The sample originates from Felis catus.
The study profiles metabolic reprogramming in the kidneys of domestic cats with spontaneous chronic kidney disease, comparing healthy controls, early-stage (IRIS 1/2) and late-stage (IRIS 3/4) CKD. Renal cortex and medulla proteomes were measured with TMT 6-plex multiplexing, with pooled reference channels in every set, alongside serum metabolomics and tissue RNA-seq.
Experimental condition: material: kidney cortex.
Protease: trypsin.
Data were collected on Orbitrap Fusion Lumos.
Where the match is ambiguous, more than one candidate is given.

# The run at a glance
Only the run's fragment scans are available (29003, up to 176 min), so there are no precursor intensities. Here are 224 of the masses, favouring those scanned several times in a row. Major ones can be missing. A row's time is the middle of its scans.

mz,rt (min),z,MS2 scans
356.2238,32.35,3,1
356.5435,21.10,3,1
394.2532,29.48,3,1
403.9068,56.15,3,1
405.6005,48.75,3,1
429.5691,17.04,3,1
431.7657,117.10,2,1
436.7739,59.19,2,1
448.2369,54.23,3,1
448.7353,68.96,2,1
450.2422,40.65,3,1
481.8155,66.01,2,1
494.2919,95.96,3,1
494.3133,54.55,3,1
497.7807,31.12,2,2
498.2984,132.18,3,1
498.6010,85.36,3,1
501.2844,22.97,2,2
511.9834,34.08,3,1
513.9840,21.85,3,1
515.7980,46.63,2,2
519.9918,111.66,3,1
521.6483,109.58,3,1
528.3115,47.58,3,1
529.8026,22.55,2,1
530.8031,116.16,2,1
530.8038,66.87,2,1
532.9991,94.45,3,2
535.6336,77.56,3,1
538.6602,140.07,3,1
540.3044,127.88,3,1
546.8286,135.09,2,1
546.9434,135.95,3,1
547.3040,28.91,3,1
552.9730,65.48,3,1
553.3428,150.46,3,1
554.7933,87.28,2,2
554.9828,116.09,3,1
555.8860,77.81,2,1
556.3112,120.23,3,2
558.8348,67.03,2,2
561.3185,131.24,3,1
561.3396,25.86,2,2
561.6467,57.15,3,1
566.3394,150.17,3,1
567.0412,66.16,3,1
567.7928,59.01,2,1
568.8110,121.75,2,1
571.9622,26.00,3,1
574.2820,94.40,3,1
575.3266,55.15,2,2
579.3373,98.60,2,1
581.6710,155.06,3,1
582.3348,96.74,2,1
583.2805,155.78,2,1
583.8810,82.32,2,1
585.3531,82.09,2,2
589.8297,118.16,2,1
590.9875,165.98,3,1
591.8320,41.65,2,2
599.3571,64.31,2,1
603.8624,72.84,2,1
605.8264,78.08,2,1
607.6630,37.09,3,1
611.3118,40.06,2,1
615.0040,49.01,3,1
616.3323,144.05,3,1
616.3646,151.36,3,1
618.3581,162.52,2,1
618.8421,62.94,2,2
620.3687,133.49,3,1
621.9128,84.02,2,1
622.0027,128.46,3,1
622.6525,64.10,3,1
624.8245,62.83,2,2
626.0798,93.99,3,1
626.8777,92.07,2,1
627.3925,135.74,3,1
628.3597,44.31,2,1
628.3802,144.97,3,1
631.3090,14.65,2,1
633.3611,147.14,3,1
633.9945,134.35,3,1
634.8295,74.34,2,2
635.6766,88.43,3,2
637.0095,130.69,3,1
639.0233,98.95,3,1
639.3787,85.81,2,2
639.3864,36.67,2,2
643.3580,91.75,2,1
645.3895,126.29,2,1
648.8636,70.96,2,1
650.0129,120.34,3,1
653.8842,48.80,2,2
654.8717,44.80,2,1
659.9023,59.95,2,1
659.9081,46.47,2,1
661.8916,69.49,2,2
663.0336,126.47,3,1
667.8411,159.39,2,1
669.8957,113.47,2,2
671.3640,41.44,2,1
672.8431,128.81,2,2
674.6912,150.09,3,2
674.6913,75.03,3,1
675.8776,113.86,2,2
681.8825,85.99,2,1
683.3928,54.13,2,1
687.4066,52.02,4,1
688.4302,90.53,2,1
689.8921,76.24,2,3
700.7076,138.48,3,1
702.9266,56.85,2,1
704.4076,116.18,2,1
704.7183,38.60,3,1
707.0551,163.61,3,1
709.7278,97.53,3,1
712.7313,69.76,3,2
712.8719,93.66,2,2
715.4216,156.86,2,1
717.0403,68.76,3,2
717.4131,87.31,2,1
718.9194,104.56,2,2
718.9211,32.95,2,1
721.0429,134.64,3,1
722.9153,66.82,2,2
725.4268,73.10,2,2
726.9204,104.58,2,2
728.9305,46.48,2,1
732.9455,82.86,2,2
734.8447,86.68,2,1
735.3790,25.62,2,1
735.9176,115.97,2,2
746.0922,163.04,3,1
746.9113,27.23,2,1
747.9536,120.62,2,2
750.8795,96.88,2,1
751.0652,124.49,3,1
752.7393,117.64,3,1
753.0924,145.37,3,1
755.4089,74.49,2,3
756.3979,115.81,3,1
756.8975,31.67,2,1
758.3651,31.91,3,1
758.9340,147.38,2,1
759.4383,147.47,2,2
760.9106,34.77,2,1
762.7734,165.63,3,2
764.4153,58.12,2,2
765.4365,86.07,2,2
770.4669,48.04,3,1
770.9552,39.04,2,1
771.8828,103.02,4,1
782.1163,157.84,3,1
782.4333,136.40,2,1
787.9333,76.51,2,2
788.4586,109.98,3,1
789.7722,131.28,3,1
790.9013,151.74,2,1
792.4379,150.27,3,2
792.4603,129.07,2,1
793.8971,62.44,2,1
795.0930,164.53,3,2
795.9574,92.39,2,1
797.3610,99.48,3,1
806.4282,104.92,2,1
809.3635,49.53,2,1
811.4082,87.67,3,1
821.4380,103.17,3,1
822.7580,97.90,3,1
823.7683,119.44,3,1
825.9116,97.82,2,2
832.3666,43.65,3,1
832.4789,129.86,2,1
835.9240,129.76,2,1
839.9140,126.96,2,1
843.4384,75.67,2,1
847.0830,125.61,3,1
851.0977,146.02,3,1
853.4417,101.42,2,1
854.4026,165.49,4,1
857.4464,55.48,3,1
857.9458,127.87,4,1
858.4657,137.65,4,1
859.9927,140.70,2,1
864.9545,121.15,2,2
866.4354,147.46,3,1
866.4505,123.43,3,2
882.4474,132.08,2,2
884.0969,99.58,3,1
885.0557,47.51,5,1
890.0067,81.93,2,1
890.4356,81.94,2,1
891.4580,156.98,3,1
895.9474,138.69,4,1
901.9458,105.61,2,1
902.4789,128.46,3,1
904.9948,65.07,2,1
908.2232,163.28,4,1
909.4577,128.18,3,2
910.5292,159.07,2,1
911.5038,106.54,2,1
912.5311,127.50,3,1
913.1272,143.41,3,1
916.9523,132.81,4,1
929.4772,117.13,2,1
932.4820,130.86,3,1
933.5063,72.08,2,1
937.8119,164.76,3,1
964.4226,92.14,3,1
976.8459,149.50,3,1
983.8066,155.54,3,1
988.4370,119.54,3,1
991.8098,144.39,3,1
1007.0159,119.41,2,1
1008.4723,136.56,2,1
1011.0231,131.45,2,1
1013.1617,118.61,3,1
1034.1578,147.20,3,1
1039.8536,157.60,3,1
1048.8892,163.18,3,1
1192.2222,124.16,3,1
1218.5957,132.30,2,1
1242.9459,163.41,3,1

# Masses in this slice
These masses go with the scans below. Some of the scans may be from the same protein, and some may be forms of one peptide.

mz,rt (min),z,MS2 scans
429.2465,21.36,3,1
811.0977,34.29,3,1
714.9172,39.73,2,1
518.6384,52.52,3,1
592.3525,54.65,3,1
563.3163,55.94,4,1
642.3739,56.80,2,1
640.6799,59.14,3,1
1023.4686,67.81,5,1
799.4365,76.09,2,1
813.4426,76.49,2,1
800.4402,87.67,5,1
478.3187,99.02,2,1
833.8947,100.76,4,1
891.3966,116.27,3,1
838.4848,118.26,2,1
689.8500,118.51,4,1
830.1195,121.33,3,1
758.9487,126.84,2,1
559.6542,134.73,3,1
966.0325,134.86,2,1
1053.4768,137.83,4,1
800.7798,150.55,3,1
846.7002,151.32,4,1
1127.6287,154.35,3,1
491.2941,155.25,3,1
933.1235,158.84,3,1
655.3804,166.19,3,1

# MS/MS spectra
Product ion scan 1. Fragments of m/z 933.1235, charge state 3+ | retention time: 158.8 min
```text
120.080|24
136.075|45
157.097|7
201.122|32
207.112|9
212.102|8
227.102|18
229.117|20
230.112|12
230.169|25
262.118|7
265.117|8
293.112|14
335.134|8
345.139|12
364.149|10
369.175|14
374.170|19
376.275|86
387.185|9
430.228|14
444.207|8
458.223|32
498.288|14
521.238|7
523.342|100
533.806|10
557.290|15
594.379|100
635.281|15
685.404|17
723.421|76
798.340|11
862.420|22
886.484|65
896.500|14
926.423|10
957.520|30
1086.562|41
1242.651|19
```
Interpreted peaks:
376.275: y1
523.342: y2
594.379: y3
723.421: y4
886.484: y5
957.520: y6
1086.562: y7
1242.651: y9
229.117: b2
387.185: b4
458.223: b5
557.290: b6
369.175: b4-H2O
201.122: a2
430.228: a5
157.097: internal-GV
212.102: internal-NP
227.102: internal-PE
230.112: internal-TGA
262.118: internal-FN
265.117: internal-YE-CO
293.112: internal-YE
335.134: internal-NYG
364.149: internal-EAY
374.170: internal-PEF
521.238: internal-PEFF
635.281: internal-PEFFN
798.340: internal-PEFFNY
120.080: imm. F
136.075: imm. Y
230.169: tag ion
Top hit: DITGAVSNPEFFNYGVEAYEAFK[+229.1629] - very strong

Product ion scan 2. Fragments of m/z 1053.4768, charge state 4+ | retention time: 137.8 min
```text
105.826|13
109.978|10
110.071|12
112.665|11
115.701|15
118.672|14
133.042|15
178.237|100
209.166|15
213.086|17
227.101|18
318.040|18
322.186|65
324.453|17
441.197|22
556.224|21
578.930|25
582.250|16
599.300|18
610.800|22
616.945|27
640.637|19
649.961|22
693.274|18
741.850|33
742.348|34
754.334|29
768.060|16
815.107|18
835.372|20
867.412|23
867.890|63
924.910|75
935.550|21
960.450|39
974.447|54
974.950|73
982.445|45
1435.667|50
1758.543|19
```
Interpreted peaks:
322.186: y2
754.334: y6
867.412: y7
982.445: y8
1435.667: y12
610.800: b7++
741.850: b9++
867.890: b11++
578.930: b11+++
924.910: b12++
616.945: b12+++
974.447: b13++
649.961: b13+++
213.086: internal-PD
227.101: internal-PE
441.197: internal-PDID
556.224: internal-PDIDD
110.071: imm. H
133.042: imm. C(cam)
742.348: b9++ M+1
974.950: b13++ M+1
Top hit: [+229.1629]-GDAC[+57.0215]K[+229.1629]DDFDHDNVPDIDDIC[+57.0215]PENIDISETDFR - strong

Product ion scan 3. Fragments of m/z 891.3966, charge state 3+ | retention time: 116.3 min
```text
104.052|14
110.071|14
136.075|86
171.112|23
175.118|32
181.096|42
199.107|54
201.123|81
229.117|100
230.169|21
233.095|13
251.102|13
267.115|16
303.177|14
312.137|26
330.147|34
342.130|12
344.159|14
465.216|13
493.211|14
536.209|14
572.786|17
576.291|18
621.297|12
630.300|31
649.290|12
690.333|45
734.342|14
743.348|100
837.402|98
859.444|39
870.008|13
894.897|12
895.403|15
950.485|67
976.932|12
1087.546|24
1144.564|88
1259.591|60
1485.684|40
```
Interpreted peaks: no ion series assigned
Top hit: no peptide assigned

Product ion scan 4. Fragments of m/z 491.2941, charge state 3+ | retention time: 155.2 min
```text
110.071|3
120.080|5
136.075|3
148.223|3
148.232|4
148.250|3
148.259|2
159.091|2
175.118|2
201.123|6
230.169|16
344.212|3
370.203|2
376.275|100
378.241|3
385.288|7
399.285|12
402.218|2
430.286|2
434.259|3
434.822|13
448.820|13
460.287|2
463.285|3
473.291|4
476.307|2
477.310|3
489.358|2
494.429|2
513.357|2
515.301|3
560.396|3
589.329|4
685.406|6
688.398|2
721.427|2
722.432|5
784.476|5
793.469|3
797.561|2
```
Interpreted peaks:
175.118: y1
460.287: y4
589.329: y5
688.398: y6
402.218: b2
515.301: b3
685.406: b5
784.476: b6
230.169: tag ion
Top hit: [+229.1629]-GDLIGVVEALTR - strong

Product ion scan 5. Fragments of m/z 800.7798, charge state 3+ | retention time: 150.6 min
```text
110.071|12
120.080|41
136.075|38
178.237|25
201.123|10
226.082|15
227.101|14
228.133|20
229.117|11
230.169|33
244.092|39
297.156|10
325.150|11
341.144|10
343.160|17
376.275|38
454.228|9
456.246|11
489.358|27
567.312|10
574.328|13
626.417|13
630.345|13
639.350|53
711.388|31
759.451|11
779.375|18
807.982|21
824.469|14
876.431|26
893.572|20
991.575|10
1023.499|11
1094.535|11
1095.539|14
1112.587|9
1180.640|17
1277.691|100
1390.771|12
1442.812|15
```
Interpreted peaks:
574.328: y6
711.388: y7
824.469: y8
1180.640: y12
639.350: y13++
1390.771: y14
244.092: b2
343.160: b3
456.246: b4
630.345: y13-H2O++
226.082: b2-H2O
325.150: b3-H2O
201.123: internal-EV-CO
228.133: internal-LN
229.117: internal-EV
341.144: internal-PGGE
454.228: internal-PGGEL
567.312: internal-PGGELL
110.071: imm. H
Top hit: ENVLNLEVVLPGGELLHTAGLGR - strong

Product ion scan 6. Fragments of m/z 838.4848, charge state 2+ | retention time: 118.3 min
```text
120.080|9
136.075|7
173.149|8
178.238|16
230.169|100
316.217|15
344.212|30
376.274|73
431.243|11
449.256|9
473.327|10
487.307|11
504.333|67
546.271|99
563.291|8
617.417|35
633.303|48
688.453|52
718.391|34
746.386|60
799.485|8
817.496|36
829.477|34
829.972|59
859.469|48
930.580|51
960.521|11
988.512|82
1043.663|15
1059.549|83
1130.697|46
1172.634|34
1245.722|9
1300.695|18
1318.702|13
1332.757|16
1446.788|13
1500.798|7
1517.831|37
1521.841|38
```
Interpreted peaks:
376.274: y1
504.333: y2
617.417: y3
688.453: y4
817.496: y5
930.580: y6
1043.663: y7
1130.697: y8
1245.722: y9
1332.757: y10
344.212: b1
431.243: b2
546.271: b3
633.303: b4
746.386: b5
859.469: b6
988.512: b7
1059.549: b8
1172.634: b9
1300.695: b10
487.307: y2-NH3
799.485: y5-H2O
316.217: a1
718.391: a5
960.521: a7
829.477: precursor-H2O++
829.972: precursor-NH3++
230.169: tag ion
Top hit: [+229.1629]-NSDSILEAIQK[+229.1629] - very strong

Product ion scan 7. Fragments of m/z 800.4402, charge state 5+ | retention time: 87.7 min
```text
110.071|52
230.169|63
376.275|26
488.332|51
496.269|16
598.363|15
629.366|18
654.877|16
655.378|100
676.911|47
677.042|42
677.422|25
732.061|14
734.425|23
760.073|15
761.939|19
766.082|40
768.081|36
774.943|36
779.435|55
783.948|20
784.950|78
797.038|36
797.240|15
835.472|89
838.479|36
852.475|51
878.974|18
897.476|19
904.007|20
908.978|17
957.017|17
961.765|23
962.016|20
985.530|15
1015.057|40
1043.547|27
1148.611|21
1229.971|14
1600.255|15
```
Interpreted peaks:
376.275: y1
488.332: y4++
676.911: y7++
734.425: y8++
784.950: y9++
835.472: y10++
904.007: y11++
985.530: y12++
496.269: b2
655.378: b7++
783.948: b10++
852.475: b11++
1015.057: b14++
677.042: b14+++
774.943: b10-H2O++
797.038: precursor-NH3^5
110.071: imm. H
230.169: tag ion
797.240: precursor-NH3^5 M+1
Top hit: [+229.1629]-HEVLK[+229.1629]EN[+0.9840]GVTHPIDYHTTDYVDEIK[+229.1629]K[+229.1629] - moderate

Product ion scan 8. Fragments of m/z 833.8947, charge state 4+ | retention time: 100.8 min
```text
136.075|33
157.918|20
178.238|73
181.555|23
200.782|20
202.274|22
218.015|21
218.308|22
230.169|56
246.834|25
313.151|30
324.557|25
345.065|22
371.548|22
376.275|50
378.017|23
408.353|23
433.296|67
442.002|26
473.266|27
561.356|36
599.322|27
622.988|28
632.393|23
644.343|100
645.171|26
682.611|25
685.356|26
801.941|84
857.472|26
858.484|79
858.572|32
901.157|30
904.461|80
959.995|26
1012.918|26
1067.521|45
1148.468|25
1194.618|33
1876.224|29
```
Interpreted peaks:
376.275: y1
433.296: y2
561.356: y3
632.393: y4
858.484: y6
473.266: y7++
644.343: b4
904.461: b6
1067.521: b7
313.151: internal-PGAS
136.075: imm. Y
230.169: tag ion
Top hit: [+229.1629]-LGEDPYYTEN[+0.9840]GGGQGYSSGPGASPEAQGK[+229.1629] - strong

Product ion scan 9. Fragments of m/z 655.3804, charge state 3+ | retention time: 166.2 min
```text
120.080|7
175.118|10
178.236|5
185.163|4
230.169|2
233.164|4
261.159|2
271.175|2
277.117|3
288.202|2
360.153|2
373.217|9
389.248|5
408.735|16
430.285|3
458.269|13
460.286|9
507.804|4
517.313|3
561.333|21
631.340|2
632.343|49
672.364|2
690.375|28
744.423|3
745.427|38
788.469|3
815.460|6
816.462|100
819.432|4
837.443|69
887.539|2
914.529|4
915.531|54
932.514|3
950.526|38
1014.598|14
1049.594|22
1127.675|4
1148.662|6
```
Interpreted peaks:
175.118: y1
288.202: y2
389.248: y3
460.286: y4
561.333: y5
690.375: y6
837.443: y7
950.526: y8
1049.594: y9
1148.662: y10
430.285: b2
517.313: b3
632.343: b4
745.427: b5
816.462: b6
915.531: b7
1014.598: b8
1127.675: b9
271.175: y2-NH3
672.364: y6-H2O
819.432: y7-H2O
932.514: y8-H2O
788.469: a6
887.539: a7
233.164: internal-LF-CO
261.159: internal-LF
277.117: internal-FE
120.080: imm. F
230.169: tag ion
Top hit: [+229.1629]-TVSDLAVVLFETATLR - very strong

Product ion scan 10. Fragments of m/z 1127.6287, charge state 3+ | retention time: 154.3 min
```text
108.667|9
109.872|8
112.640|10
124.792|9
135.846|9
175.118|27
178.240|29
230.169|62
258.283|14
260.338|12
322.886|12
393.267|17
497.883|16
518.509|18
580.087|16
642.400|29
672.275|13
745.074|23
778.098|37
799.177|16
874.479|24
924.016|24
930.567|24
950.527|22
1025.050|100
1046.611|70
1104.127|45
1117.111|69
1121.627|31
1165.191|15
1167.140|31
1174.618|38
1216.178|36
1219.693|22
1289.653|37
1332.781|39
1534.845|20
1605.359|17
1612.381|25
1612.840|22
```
Interpreted peaks:
175.118: y1
950.527: y8
1219.693: y11
1332.781: y12
1534.845: y14
1046.611: y17++
1104.127: y18++
930.567: b4
1174.618: b6
1289.653: b7
874.479: b9++
924.016: b10++
1025.050: b12++
1117.111: b14++
1216.178: b16++
1121.627: precursor-H2O+++
230.169: tag ion
Top hit: [+229.1629]-VK[+229.1629]EDEDDK[+229.1629]TVSDLAVVLFETATLR - strong

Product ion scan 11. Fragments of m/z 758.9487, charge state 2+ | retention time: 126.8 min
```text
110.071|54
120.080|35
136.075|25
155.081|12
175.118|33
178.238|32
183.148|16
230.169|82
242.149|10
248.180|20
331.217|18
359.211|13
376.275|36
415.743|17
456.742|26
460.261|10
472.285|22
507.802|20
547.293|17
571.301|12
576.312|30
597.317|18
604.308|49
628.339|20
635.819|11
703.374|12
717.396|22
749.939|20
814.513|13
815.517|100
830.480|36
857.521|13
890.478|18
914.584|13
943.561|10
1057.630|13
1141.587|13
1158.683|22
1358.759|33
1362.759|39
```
Interpreted peaks:
175.118: y1
857.521: y9
1057.630: y11
1158.683: y12
359.211: b1
460.261: b2
547.293: b3
717.396: b5
830.480: b6
943.561: b7
331.217: a1
749.939: precursor-H2O++
242.149: internal-AAV
230.169: tag ion
Top hit: [+229.1629]-ETSIGILAAAVSR - very strong

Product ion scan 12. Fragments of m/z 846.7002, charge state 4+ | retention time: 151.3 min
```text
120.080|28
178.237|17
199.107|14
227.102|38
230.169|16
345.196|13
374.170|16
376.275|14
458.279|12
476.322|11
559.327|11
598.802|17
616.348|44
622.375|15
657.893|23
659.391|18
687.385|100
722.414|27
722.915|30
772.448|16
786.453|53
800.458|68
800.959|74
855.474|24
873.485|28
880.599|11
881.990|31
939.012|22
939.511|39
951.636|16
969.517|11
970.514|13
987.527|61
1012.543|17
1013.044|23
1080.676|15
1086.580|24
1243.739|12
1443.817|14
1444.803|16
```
Interpreted peaks:
376.275: y1
880.599: y3
951.636: y4
476.322: y4++
1080.676: y5
1243.739: y6
622.375: y6++
657.893: y7++
1443.817: y8
722.414: y8++
800.458: y10++
881.990: y11++
939.012: y12++
1012.543: y13++
345.196: b1
458.279: b2
559.327: b3
616.348: b4
687.385: b5
786.453: b6
873.485: b7
987.527: b8
855.474: b7-H2O
969.517: b8-H2O
659.391: a5
199.107: internal-PE-CO
227.102: internal-PE
374.170: internal-PEF
120.080: imm. F
230.169: tag ion
722.915: y8++ M+1
800.959: y10++ M+1
939.511: y12++ M+1
970.514: b8-H2O M+1
1013.044: y13++ M+1
Top hit: [+229.1629]-DITGAVSNPEFFNYGVEAYEAFK[+229.1629]K[+229.1629] - very strong

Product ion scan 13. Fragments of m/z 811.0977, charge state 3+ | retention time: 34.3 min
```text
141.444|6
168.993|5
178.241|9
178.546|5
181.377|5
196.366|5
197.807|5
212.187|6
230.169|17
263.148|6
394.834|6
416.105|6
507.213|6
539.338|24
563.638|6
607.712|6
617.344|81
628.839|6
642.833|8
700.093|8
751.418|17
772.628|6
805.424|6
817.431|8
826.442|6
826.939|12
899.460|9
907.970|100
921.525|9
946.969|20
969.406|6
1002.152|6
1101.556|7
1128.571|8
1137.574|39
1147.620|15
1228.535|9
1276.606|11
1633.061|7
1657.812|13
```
Interpreted peaks:
539.338: y2
751.418: y4
921.525: y6
1147.620: y8
907.970: y13++
617.344: b4
1128.571: b8
642.833: b9++
946.969: b15++
899.460: y13-NH3++
805.424: precursor-NH3+++
230.169: tag ion
Top hit: SGK[+229.1629]DPNHYRPEGLPDK[+229.1629]Y - strong

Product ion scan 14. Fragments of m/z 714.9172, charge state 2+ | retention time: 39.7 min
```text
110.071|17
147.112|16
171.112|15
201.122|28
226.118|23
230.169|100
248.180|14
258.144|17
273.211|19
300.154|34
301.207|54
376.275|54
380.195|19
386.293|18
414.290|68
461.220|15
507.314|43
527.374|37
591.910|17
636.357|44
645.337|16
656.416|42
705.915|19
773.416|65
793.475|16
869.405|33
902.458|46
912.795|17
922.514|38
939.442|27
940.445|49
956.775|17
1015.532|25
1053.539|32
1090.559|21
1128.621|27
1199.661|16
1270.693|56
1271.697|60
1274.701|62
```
Interpreted peaks:
376.275: y1
507.314: y2
636.357: y3
773.416: y4
902.458: y5
1015.532: y6
1128.621: y7
301.207: b1
414.290: b2
527.374: b3
656.416: b4
793.475: b5
922.514: b6
273.211: a1
386.293: a2
705.915: precursor-H2O++
110.071: imm. H
230.169: tag ion
Top hit: [+229.1629]-ALIEHEMK[+229.1629] - very strong

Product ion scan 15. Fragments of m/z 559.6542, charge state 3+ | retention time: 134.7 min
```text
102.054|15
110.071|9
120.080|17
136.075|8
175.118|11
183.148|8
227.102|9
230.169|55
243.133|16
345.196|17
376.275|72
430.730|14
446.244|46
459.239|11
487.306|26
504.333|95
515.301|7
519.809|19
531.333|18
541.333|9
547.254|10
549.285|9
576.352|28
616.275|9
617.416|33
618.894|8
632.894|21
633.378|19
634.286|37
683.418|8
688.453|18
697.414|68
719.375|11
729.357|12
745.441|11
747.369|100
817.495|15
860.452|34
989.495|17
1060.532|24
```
Relative to scan 6, this peptide measures about 0.99 Da heavier. The peaks in common include that scan's y1, y2, y3, y4 and y5. Moved by the same mass: scan 6's b1 to 345.196, b3 to 547.254, b4 to 634.286, b5 to 747.369, b6 to 860.452.
Interpreted peaks:
376.275: y1
504.333: y2
617.416: y3
688.453: y4
817.495: y5
345.196: b1
547.254: b3
634.286: b4
747.369: b5
860.452: b6
989.495: b7
1060.532: b8
487.306: y2-NH3
616.275: b4-H2O
729.357: b5-H2O
719.375: a5
243.133: internal-LE
102.054: imm. E
230.169: tag ion
Top hit: [+229.1629]-N[+0.9840]SDSILEAIQK[+229.1629] - very strong

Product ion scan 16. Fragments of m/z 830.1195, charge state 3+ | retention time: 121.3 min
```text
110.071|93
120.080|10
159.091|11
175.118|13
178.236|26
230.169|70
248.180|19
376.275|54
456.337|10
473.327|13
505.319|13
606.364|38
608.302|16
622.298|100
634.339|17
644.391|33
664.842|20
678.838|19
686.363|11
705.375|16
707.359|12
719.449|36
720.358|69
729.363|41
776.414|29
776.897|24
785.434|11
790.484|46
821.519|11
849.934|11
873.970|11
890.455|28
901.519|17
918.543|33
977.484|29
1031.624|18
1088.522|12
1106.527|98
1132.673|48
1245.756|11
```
Interpreted peaks:
376.275: y1
505.319: y2
606.364: y3
719.449: y4
790.484: y5
918.543: y6
1031.624: y7
1132.673: y8
1245.756: y9
634.339: b3
705.375: b4
776.414: b5
890.455: b6
977.484: b7
1106.527: b8
622.298: b9++
678.838: b10++
729.363: b11++
849.934: b13++
901.519: y6-NH3
1088.522: b8-H2O
720.358: b11-H2O++
776.897: b12-H2O++
110.071: imm. H
120.080: imm. F
230.169: tag ion
Top hit: [+229.1629]-FQEAANSEHLTLQALTEK[+229.1629] - very strong

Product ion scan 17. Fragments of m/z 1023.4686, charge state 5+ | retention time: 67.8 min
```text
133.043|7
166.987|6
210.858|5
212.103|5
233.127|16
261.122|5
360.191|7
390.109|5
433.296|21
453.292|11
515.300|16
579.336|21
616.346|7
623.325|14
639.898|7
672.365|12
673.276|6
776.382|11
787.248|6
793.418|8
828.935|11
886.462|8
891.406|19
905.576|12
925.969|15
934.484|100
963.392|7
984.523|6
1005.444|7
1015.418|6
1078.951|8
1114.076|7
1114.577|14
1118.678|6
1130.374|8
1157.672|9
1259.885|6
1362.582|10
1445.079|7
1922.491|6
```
Interpreted peaks:
433.296: y2
905.576: y4
453.292: y4++
1157.672: y6
579.336: y6++
672.365: y8++
793.418: y10++
828.935: y11++
934.484: y13++
623.325: y13+++
1114.076: y16++
515.300: b3
616.346: b4
776.382: b5
891.406: b6
1005.444: b7
1362.582: b10
1078.951: b17++
925.969: y13-NH3++
212.103: internal-PN
233.127: internal-PY-CO
261.122: internal-PY
360.191: internal-PYV
390.109: internal-C[+57.0215]DN
133.043: imm. C(cam)
1114.577: y16++ M+1
Top hit: [+229.1629]-IGDTC[+57.0215]DNNQDIDEDGHQNNLDNC[+57.0215]PYVPNANQADHDK[+229.1629]DGK[+229.1629] - strong

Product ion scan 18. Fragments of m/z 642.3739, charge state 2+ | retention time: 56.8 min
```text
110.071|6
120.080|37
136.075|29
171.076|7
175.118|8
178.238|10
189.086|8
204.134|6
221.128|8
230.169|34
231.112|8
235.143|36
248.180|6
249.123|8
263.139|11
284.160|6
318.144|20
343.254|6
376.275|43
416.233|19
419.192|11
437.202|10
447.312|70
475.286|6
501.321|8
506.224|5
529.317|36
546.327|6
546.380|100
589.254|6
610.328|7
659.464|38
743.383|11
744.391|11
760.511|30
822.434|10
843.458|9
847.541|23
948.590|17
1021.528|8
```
Interpreted peaks:
376.275: y1
447.312: y2
546.380: y3
659.464: y4
760.511: y5
847.541: y6
948.590: y7
189.086: b2
437.202: b4
171.076: b2-H2O
318.144: b3-H2O
419.192: b4-H2O
506.224: b5-H2O
221.128: internal-TF-CO
231.112: internal-TF-H2O
249.123: internal-TF
120.080: imm. F
230.169: tag ion
Top hit: STFTSTIVAK[+229.1629] - very strong

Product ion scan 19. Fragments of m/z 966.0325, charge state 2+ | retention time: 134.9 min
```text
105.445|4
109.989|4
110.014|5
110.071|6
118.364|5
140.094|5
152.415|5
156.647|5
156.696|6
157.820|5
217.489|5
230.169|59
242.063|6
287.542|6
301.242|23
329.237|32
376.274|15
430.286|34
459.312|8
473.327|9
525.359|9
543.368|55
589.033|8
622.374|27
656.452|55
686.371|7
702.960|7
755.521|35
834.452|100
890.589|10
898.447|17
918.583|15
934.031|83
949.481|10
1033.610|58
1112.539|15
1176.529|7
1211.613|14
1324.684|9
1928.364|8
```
Interpreted peaks:
376.274: y1
686.371: y3
898.447: y5
1176.529: y7
329.237: b1
430.286: b2
543.368: b3
656.452: b4
755.521: b5
918.583: b6
1033.610: b7
459.312: y2-CH4SO
622.374: y3-CH4SO
834.452: y5-CH4SO
949.481: y6-CH4SO
1112.539: y7-CH4SO
1211.613: y8-CH4SO
525.359: b3-H2O
301.242: a1
890.589: a6
934.031: precursor-CH4SO++
230.169: tag ion
Top hit: [+229.1629]-VTLIVYDPDYM[+15.9949]K[+229.1629] - very strong

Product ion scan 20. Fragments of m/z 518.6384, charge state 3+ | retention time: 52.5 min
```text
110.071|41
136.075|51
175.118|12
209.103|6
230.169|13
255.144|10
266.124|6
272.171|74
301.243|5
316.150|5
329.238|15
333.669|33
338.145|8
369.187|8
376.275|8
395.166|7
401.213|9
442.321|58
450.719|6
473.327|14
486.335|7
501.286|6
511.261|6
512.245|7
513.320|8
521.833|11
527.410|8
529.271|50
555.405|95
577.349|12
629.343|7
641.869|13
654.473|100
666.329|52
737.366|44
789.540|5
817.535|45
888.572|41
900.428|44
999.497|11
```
Interpreted peaks:
175.118: y1
272.171: y2
401.213: y3
529.271: y4
666.329: y5
333.669: y5++
737.366: y6
369.187: y6++
900.428: y7
450.719: y7++
999.497: y8
329.238: b1
442.321: b2
555.405: b3
654.473: b4
817.535: b5
888.572: b6
513.320: b7++
577.349: b8++
641.869: b9++
255.144: y2-NH3
511.261: y4-H2O
512.245: y4-NH3
301.243: a1
527.410: a3
789.540: a5
209.103: internal-AH
266.124: internal-HQ
395.166: internal-HQE
110.071: imm. H
136.075: imm. Y
230.169: tag ion
Top hit: [+229.1629]-VLIVYAHQEPR - very strong

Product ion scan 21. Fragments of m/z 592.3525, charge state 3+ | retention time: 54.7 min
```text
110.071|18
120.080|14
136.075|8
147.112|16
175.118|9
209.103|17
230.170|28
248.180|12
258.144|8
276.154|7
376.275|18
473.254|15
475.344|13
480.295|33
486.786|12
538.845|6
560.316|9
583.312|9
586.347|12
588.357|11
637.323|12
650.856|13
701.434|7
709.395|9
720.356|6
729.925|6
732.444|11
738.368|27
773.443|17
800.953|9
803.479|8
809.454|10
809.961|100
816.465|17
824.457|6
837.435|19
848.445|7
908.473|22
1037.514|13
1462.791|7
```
Interpreted peaks:
376.275: y1
475.344: y2
732.444: y5
803.479: y6
480.295: y7++
729.925: y12++
588.357: b4
701.434: b5
816.465: b6
486.786: b7++
650.856: b11++
230.170: tag ion
Top hit: [+229.1629]-SLSAIDRAGAEVK[+229.1629] - very strong

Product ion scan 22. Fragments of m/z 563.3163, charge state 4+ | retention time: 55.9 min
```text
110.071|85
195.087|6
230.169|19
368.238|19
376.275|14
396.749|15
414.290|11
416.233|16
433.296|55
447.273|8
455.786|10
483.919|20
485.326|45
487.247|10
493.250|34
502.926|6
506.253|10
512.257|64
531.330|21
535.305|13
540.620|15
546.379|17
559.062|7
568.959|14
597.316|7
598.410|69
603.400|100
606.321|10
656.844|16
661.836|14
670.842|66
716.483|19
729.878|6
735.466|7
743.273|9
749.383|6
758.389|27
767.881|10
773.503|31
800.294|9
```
Interpreted peaks:
376.275: y1
433.296: y2
546.379: y3
603.400: y4
716.483: y5
773.503: y6
455.786: y7++
729.878: y12++
758.389: y13++
414.290: b2
485.326: b3
598.410: b4
735.466: b5
368.238: b5++
396.749: b6++
447.273: b7++
606.321: b10++
670.842: b11++
493.250: b12+++
767.881: b13++
512.257: b13+++
568.959: b15+++
749.383: y13-H2O++
597.316: b10-H2O++
661.836: b11-H2O++
559.062: precursor-NH3++++
195.087: internal-HG
110.071: imm. H
230.169: tag ion
Top hit: [+229.1629]-ALALHGTC[+57.0215]TGEHGIGLGK[+229.1629] - very strong

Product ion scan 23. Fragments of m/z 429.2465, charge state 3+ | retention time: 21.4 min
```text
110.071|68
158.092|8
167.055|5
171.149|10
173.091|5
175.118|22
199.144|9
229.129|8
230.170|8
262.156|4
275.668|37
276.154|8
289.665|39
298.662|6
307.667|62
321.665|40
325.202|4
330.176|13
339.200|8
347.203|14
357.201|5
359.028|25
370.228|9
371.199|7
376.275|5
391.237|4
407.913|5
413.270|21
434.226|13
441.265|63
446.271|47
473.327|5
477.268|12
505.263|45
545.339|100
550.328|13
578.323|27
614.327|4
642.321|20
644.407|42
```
Interpreted peaks:
175.118: y1
347.203: y3
446.271: y4
545.339: y5
644.407: y6
391.237: y7++
434.226: b2
505.263: b3
642.321: b4
321.665: b4++
371.199: b5++
158.092: y1-NH3
229.129: y2-NH3
330.176: y3-NH3
370.228: b2-CH4SO
441.265: b3-CH4SO
578.323: b4-CH4SO
477.268: a3
614.327: a4
407.913: precursor-CH4SO+++
171.149: internal-VV-CO
173.091: internal-TA
199.144: internal-VV
110.071: imm. H
230.170: tag ion
Top hit: [+229.1629]-M[+15.9949]GAHVVVTAR - very strong

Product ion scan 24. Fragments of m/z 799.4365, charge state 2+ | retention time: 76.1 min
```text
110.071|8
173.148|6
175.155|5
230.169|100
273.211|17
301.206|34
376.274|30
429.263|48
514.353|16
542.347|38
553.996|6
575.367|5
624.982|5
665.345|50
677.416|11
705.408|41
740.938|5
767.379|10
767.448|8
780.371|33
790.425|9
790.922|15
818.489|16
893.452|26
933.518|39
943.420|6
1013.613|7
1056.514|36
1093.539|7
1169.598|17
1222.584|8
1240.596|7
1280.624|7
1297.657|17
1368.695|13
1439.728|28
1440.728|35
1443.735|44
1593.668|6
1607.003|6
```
Interpreted peaks:
376.274: y1
665.345: y3
780.371: y4
893.452: y5
1056.514: y6
1169.598: y7
1297.657: y8
301.206: b1
429.263: b2
542.347: b3
705.408: b4
818.489: b5
933.518: b6
1093.539: b7
1222.584: b8
1280.624: y8-NH3
273.211: a1
514.353: a3
677.416: a4
790.425: precursor-H2O++
790.922: precursor-NH3++
230.169: tag ion
Top hit: [+229.1629]-AQLYIDC[+57.0215]EK[+229.1629] - very strong

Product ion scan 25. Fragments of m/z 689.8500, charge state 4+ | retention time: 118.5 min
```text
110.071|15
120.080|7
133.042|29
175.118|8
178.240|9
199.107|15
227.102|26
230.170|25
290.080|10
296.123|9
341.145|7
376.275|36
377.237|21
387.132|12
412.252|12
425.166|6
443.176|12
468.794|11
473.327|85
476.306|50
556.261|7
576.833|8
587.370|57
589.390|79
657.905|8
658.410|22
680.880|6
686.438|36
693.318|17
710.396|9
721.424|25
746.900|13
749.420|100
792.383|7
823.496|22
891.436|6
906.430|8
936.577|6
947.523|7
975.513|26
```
Interpreted peaks:
376.275: y1
473.327: y2
587.370: y3
686.438: y4
823.496: y5
412.252: y5++
936.577: y6
468.794: y6++
576.833: y8++
746.900: y11++
891.436: y13++
377.237: b1
476.306: b2
589.390: b3
749.420: b4
975.513: b6
680.880: y10-H2O++
721.424: a4
947.523: a6
199.107: internal-PE-CO
227.102: internal-PE
290.080: internal-EC[+57.0215]
341.145: internal-ENP
387.132: internal-C[+57.0215]PE
443.176: internal-PETD
556.261: internal-PETDL
693.318: internal-PETDLH
110.071: imm. H
120.080: imm. F
133.042: imm. C(cam)
230.170: tag ion
Top hit: [+229.1629]-FVLC[+57.0215]PEC[+57.0215]ENPETDLHVNPK[+229.1629] - very strong

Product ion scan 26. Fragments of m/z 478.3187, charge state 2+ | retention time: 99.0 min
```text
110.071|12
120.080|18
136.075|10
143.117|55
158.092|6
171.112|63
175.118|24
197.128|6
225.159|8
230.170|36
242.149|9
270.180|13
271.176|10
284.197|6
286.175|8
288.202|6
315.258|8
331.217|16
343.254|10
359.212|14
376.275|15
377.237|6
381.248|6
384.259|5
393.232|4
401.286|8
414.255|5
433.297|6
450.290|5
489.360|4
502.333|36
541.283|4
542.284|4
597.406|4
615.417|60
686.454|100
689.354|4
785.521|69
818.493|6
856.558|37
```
Interpreted peaks:
175.118: y1
288.202: y2
401.286: y3
502.333: y4
615.417: y5
686.454: y6
785.521: y7
856.558: y8
171.112: b2
270.180: b3
158.092: y1-NH3
271.176: y2-NH3
384.259: y3-NH3
597.406: y5-H2O
143.117: a2
242.149: internal-AVA
284.197: internal-VAL
286.175: internal-ALT
Top hit: VAVALTLLR - very strong

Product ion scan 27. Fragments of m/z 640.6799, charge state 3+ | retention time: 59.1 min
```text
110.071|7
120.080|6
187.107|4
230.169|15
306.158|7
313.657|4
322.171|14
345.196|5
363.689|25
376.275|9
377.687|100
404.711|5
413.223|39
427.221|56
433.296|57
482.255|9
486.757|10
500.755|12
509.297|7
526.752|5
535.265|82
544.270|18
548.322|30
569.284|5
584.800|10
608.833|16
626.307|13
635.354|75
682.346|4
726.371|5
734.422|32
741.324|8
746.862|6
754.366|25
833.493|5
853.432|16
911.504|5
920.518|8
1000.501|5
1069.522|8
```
Interpreted peaks:
376.275: y1
433.296: y2
548.322: y3
635.354: y4
734.422: y5
833.493: y6
920.518: y7
345.196: b1
482.255: b2
569.284: b3
626.307: b4
313.657: b4++
754.366: b5
377.687: b5++
853.432: b6
427.221: b6++
1000.501: b7
500.755: b7++
544.270: b8++
1069.522: b8-H2O
535.265: b8-H2O++
584.800: b9-H2O++
726.371: a5
187.107: internal-SV
110.071: imm. H
120.080: imm. F
230.169: tag ion
Top hit: [+229.1629]-DHSGQVFSVVSN[+0.9840]GK[+229.1629] - very strong

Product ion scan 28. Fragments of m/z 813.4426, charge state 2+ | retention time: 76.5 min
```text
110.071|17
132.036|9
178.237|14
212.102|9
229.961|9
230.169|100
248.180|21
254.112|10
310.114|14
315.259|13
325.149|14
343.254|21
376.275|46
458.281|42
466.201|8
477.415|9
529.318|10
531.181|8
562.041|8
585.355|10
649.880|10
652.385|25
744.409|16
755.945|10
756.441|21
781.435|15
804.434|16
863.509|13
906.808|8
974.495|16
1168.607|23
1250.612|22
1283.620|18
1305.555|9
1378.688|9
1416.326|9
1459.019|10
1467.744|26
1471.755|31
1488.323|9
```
Interpreted peaks:
376.275: y1
652.385: y3
781.435: y4
1168.607: y8
1283.620: y9
343.254: b1
458.281: b2
529.318: b3
744.409: b5
974.495: b7
1250.612: b9
315.259: a1
804.434: precursor-H2O++
230.169: tag ion
Top hit: [+229.1629]-IDASQTEFEK[+229.1629] - very strong

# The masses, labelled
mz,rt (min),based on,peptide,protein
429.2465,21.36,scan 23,[+229.1629]-M[+15.9949]GAHVVVTAR,HSD11B1
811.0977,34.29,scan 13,SGK[+229.1629]DPNHYRPEGLPDK[+229.1629]Y,SAA
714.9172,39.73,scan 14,[+229.1629]-ALIEHEMK[+229.1629],LYPLA2
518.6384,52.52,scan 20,[+229.1629]-VLIVYAHQEPR,NQO2
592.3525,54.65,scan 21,[+229.1629]-SLSAIDRAGAEVK[+229.1629],AIFM1
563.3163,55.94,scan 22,[+229.1629]-ALALHGTC[+57.0215]TGEHGIGLGK[+229.1629],LDHD
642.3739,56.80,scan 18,STFTSTIVAK[+229.1629],SLC22A12
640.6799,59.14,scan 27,[+229.1629]-DHSGQVFSVVSN[+0.9840]GK[+229.1629],THBS1
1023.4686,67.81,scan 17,[+229.1629]-IGDTC[+57.0215]DNNQDIDEDGHQNNLDNC[+57.0215]PYVPNANQADHDK[+229.1629]DGK[+229.1629],THBS1
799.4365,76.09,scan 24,[+229.1629]-AQLYIDC[+57.0215]EK[+229.1629],THBS1
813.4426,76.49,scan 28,[+229.1629]-IDASQTEFEK[+229.1629],SEC31A
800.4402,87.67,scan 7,[+229.1629]-HEVLK[+229.1629]EN[+0.9840]GVTHPIDYHTTDYVDEIK[+229.1629]K[+229.1629] (uncertain),"VAT1, if the peptide is right"
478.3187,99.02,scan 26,VAVALTLLR,CYP4A11
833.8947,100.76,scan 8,[+229.1629]-LGEDPYYTEN[+0.9840]GGGQGYSSGPGASPEAQGK[+229.1629],CD34
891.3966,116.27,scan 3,unknown,-
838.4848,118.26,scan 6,[+229.1629]-NSDSILEAIQK[+229.1629],NDUFV2
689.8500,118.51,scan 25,[+229.1629]-FVLC[+57.0215]PEC[+57.0215]ENPETDLHVNPK[+229.1629],EIF5
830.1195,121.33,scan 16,[+229.1629]-FQEAANSEHLTLQALTEK[+229.1629],CKAP4
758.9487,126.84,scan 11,[+229.1629]-ETSIGILAAAVSR,PM20D1
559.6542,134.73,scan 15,[+229.1629]-N[+0.9840]SDSILEAIQK[+229.1629],NDUFV2
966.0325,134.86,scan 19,[+229.1629]-VTLIVYDPDYM[+15.9949]K[+229.1629],CYP4A11
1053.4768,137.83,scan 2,[+229.1629]-GDAC[+57.0215]K[+229.1629]DDFDHDNVPDIDDIC[+57.0215]PENIDISETDFR,THBS1
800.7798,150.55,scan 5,ENVLNLEVVLPGGELLHTAGLGR,LDHD
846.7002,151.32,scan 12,[+229.1629]-DITGAVSNPEFFNYGVEAYEAFK[+229.1629]K[+229.1629],NQO2
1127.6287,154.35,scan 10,[+229.1629]-VK[+229.1629]EDEDDK[+229.1629]TVSDLAVVLFETATLR,HSP90B1
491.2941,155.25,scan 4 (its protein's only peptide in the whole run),[+229.1629]-GDLIGVVEALTR,PNPLA6 (rests on one peptide)
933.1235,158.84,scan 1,DITGAVSNPEFFNYGVEAYEAFK[+229.1629],NQO2
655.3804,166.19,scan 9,[+229.1629]-TVSDLAVVLFETATLR,HSP90B1

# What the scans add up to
- Scans 1, 12 and 20: 3 peptides of N-ribosyldihydronicotinamide:quinone dehydrogenase 2 (NQO2, A0ABI7XSZ0). These scans cover residues 6-16 and 55-78 of its 231 residues.
- Scans 2, 17, 24 and 27: 4 peptides of Thrombospondin 1 (THBS1, A0ABI7YQD1). These scans cover residues 111-124, 165-173, 852-890 and 927-958 of its 1170 residues.
- Scans 5 and 22: 2 peptides of D-lactate dehydrogenase (cytochrome) (LDHD, A0ABI7W2A6). These scans cover residues 186-208 and 456-473 of its 508 residues.
- Scans 9 and 10: 2 peptides of Histidine kinase/HSP90-like ATPase domain-containing protein (HSP90B1, A0ABI7Y6V5). These scans cover residues 617-640 of its 720 residues.
- Scans 19 and 26: 2 peptides of Cytochrome P450 family 4 subfamily A member 11 (CYP4A11, A0ABI7ZPL5). These scans cover residues 95-106 and 469-477 of its 510 residues.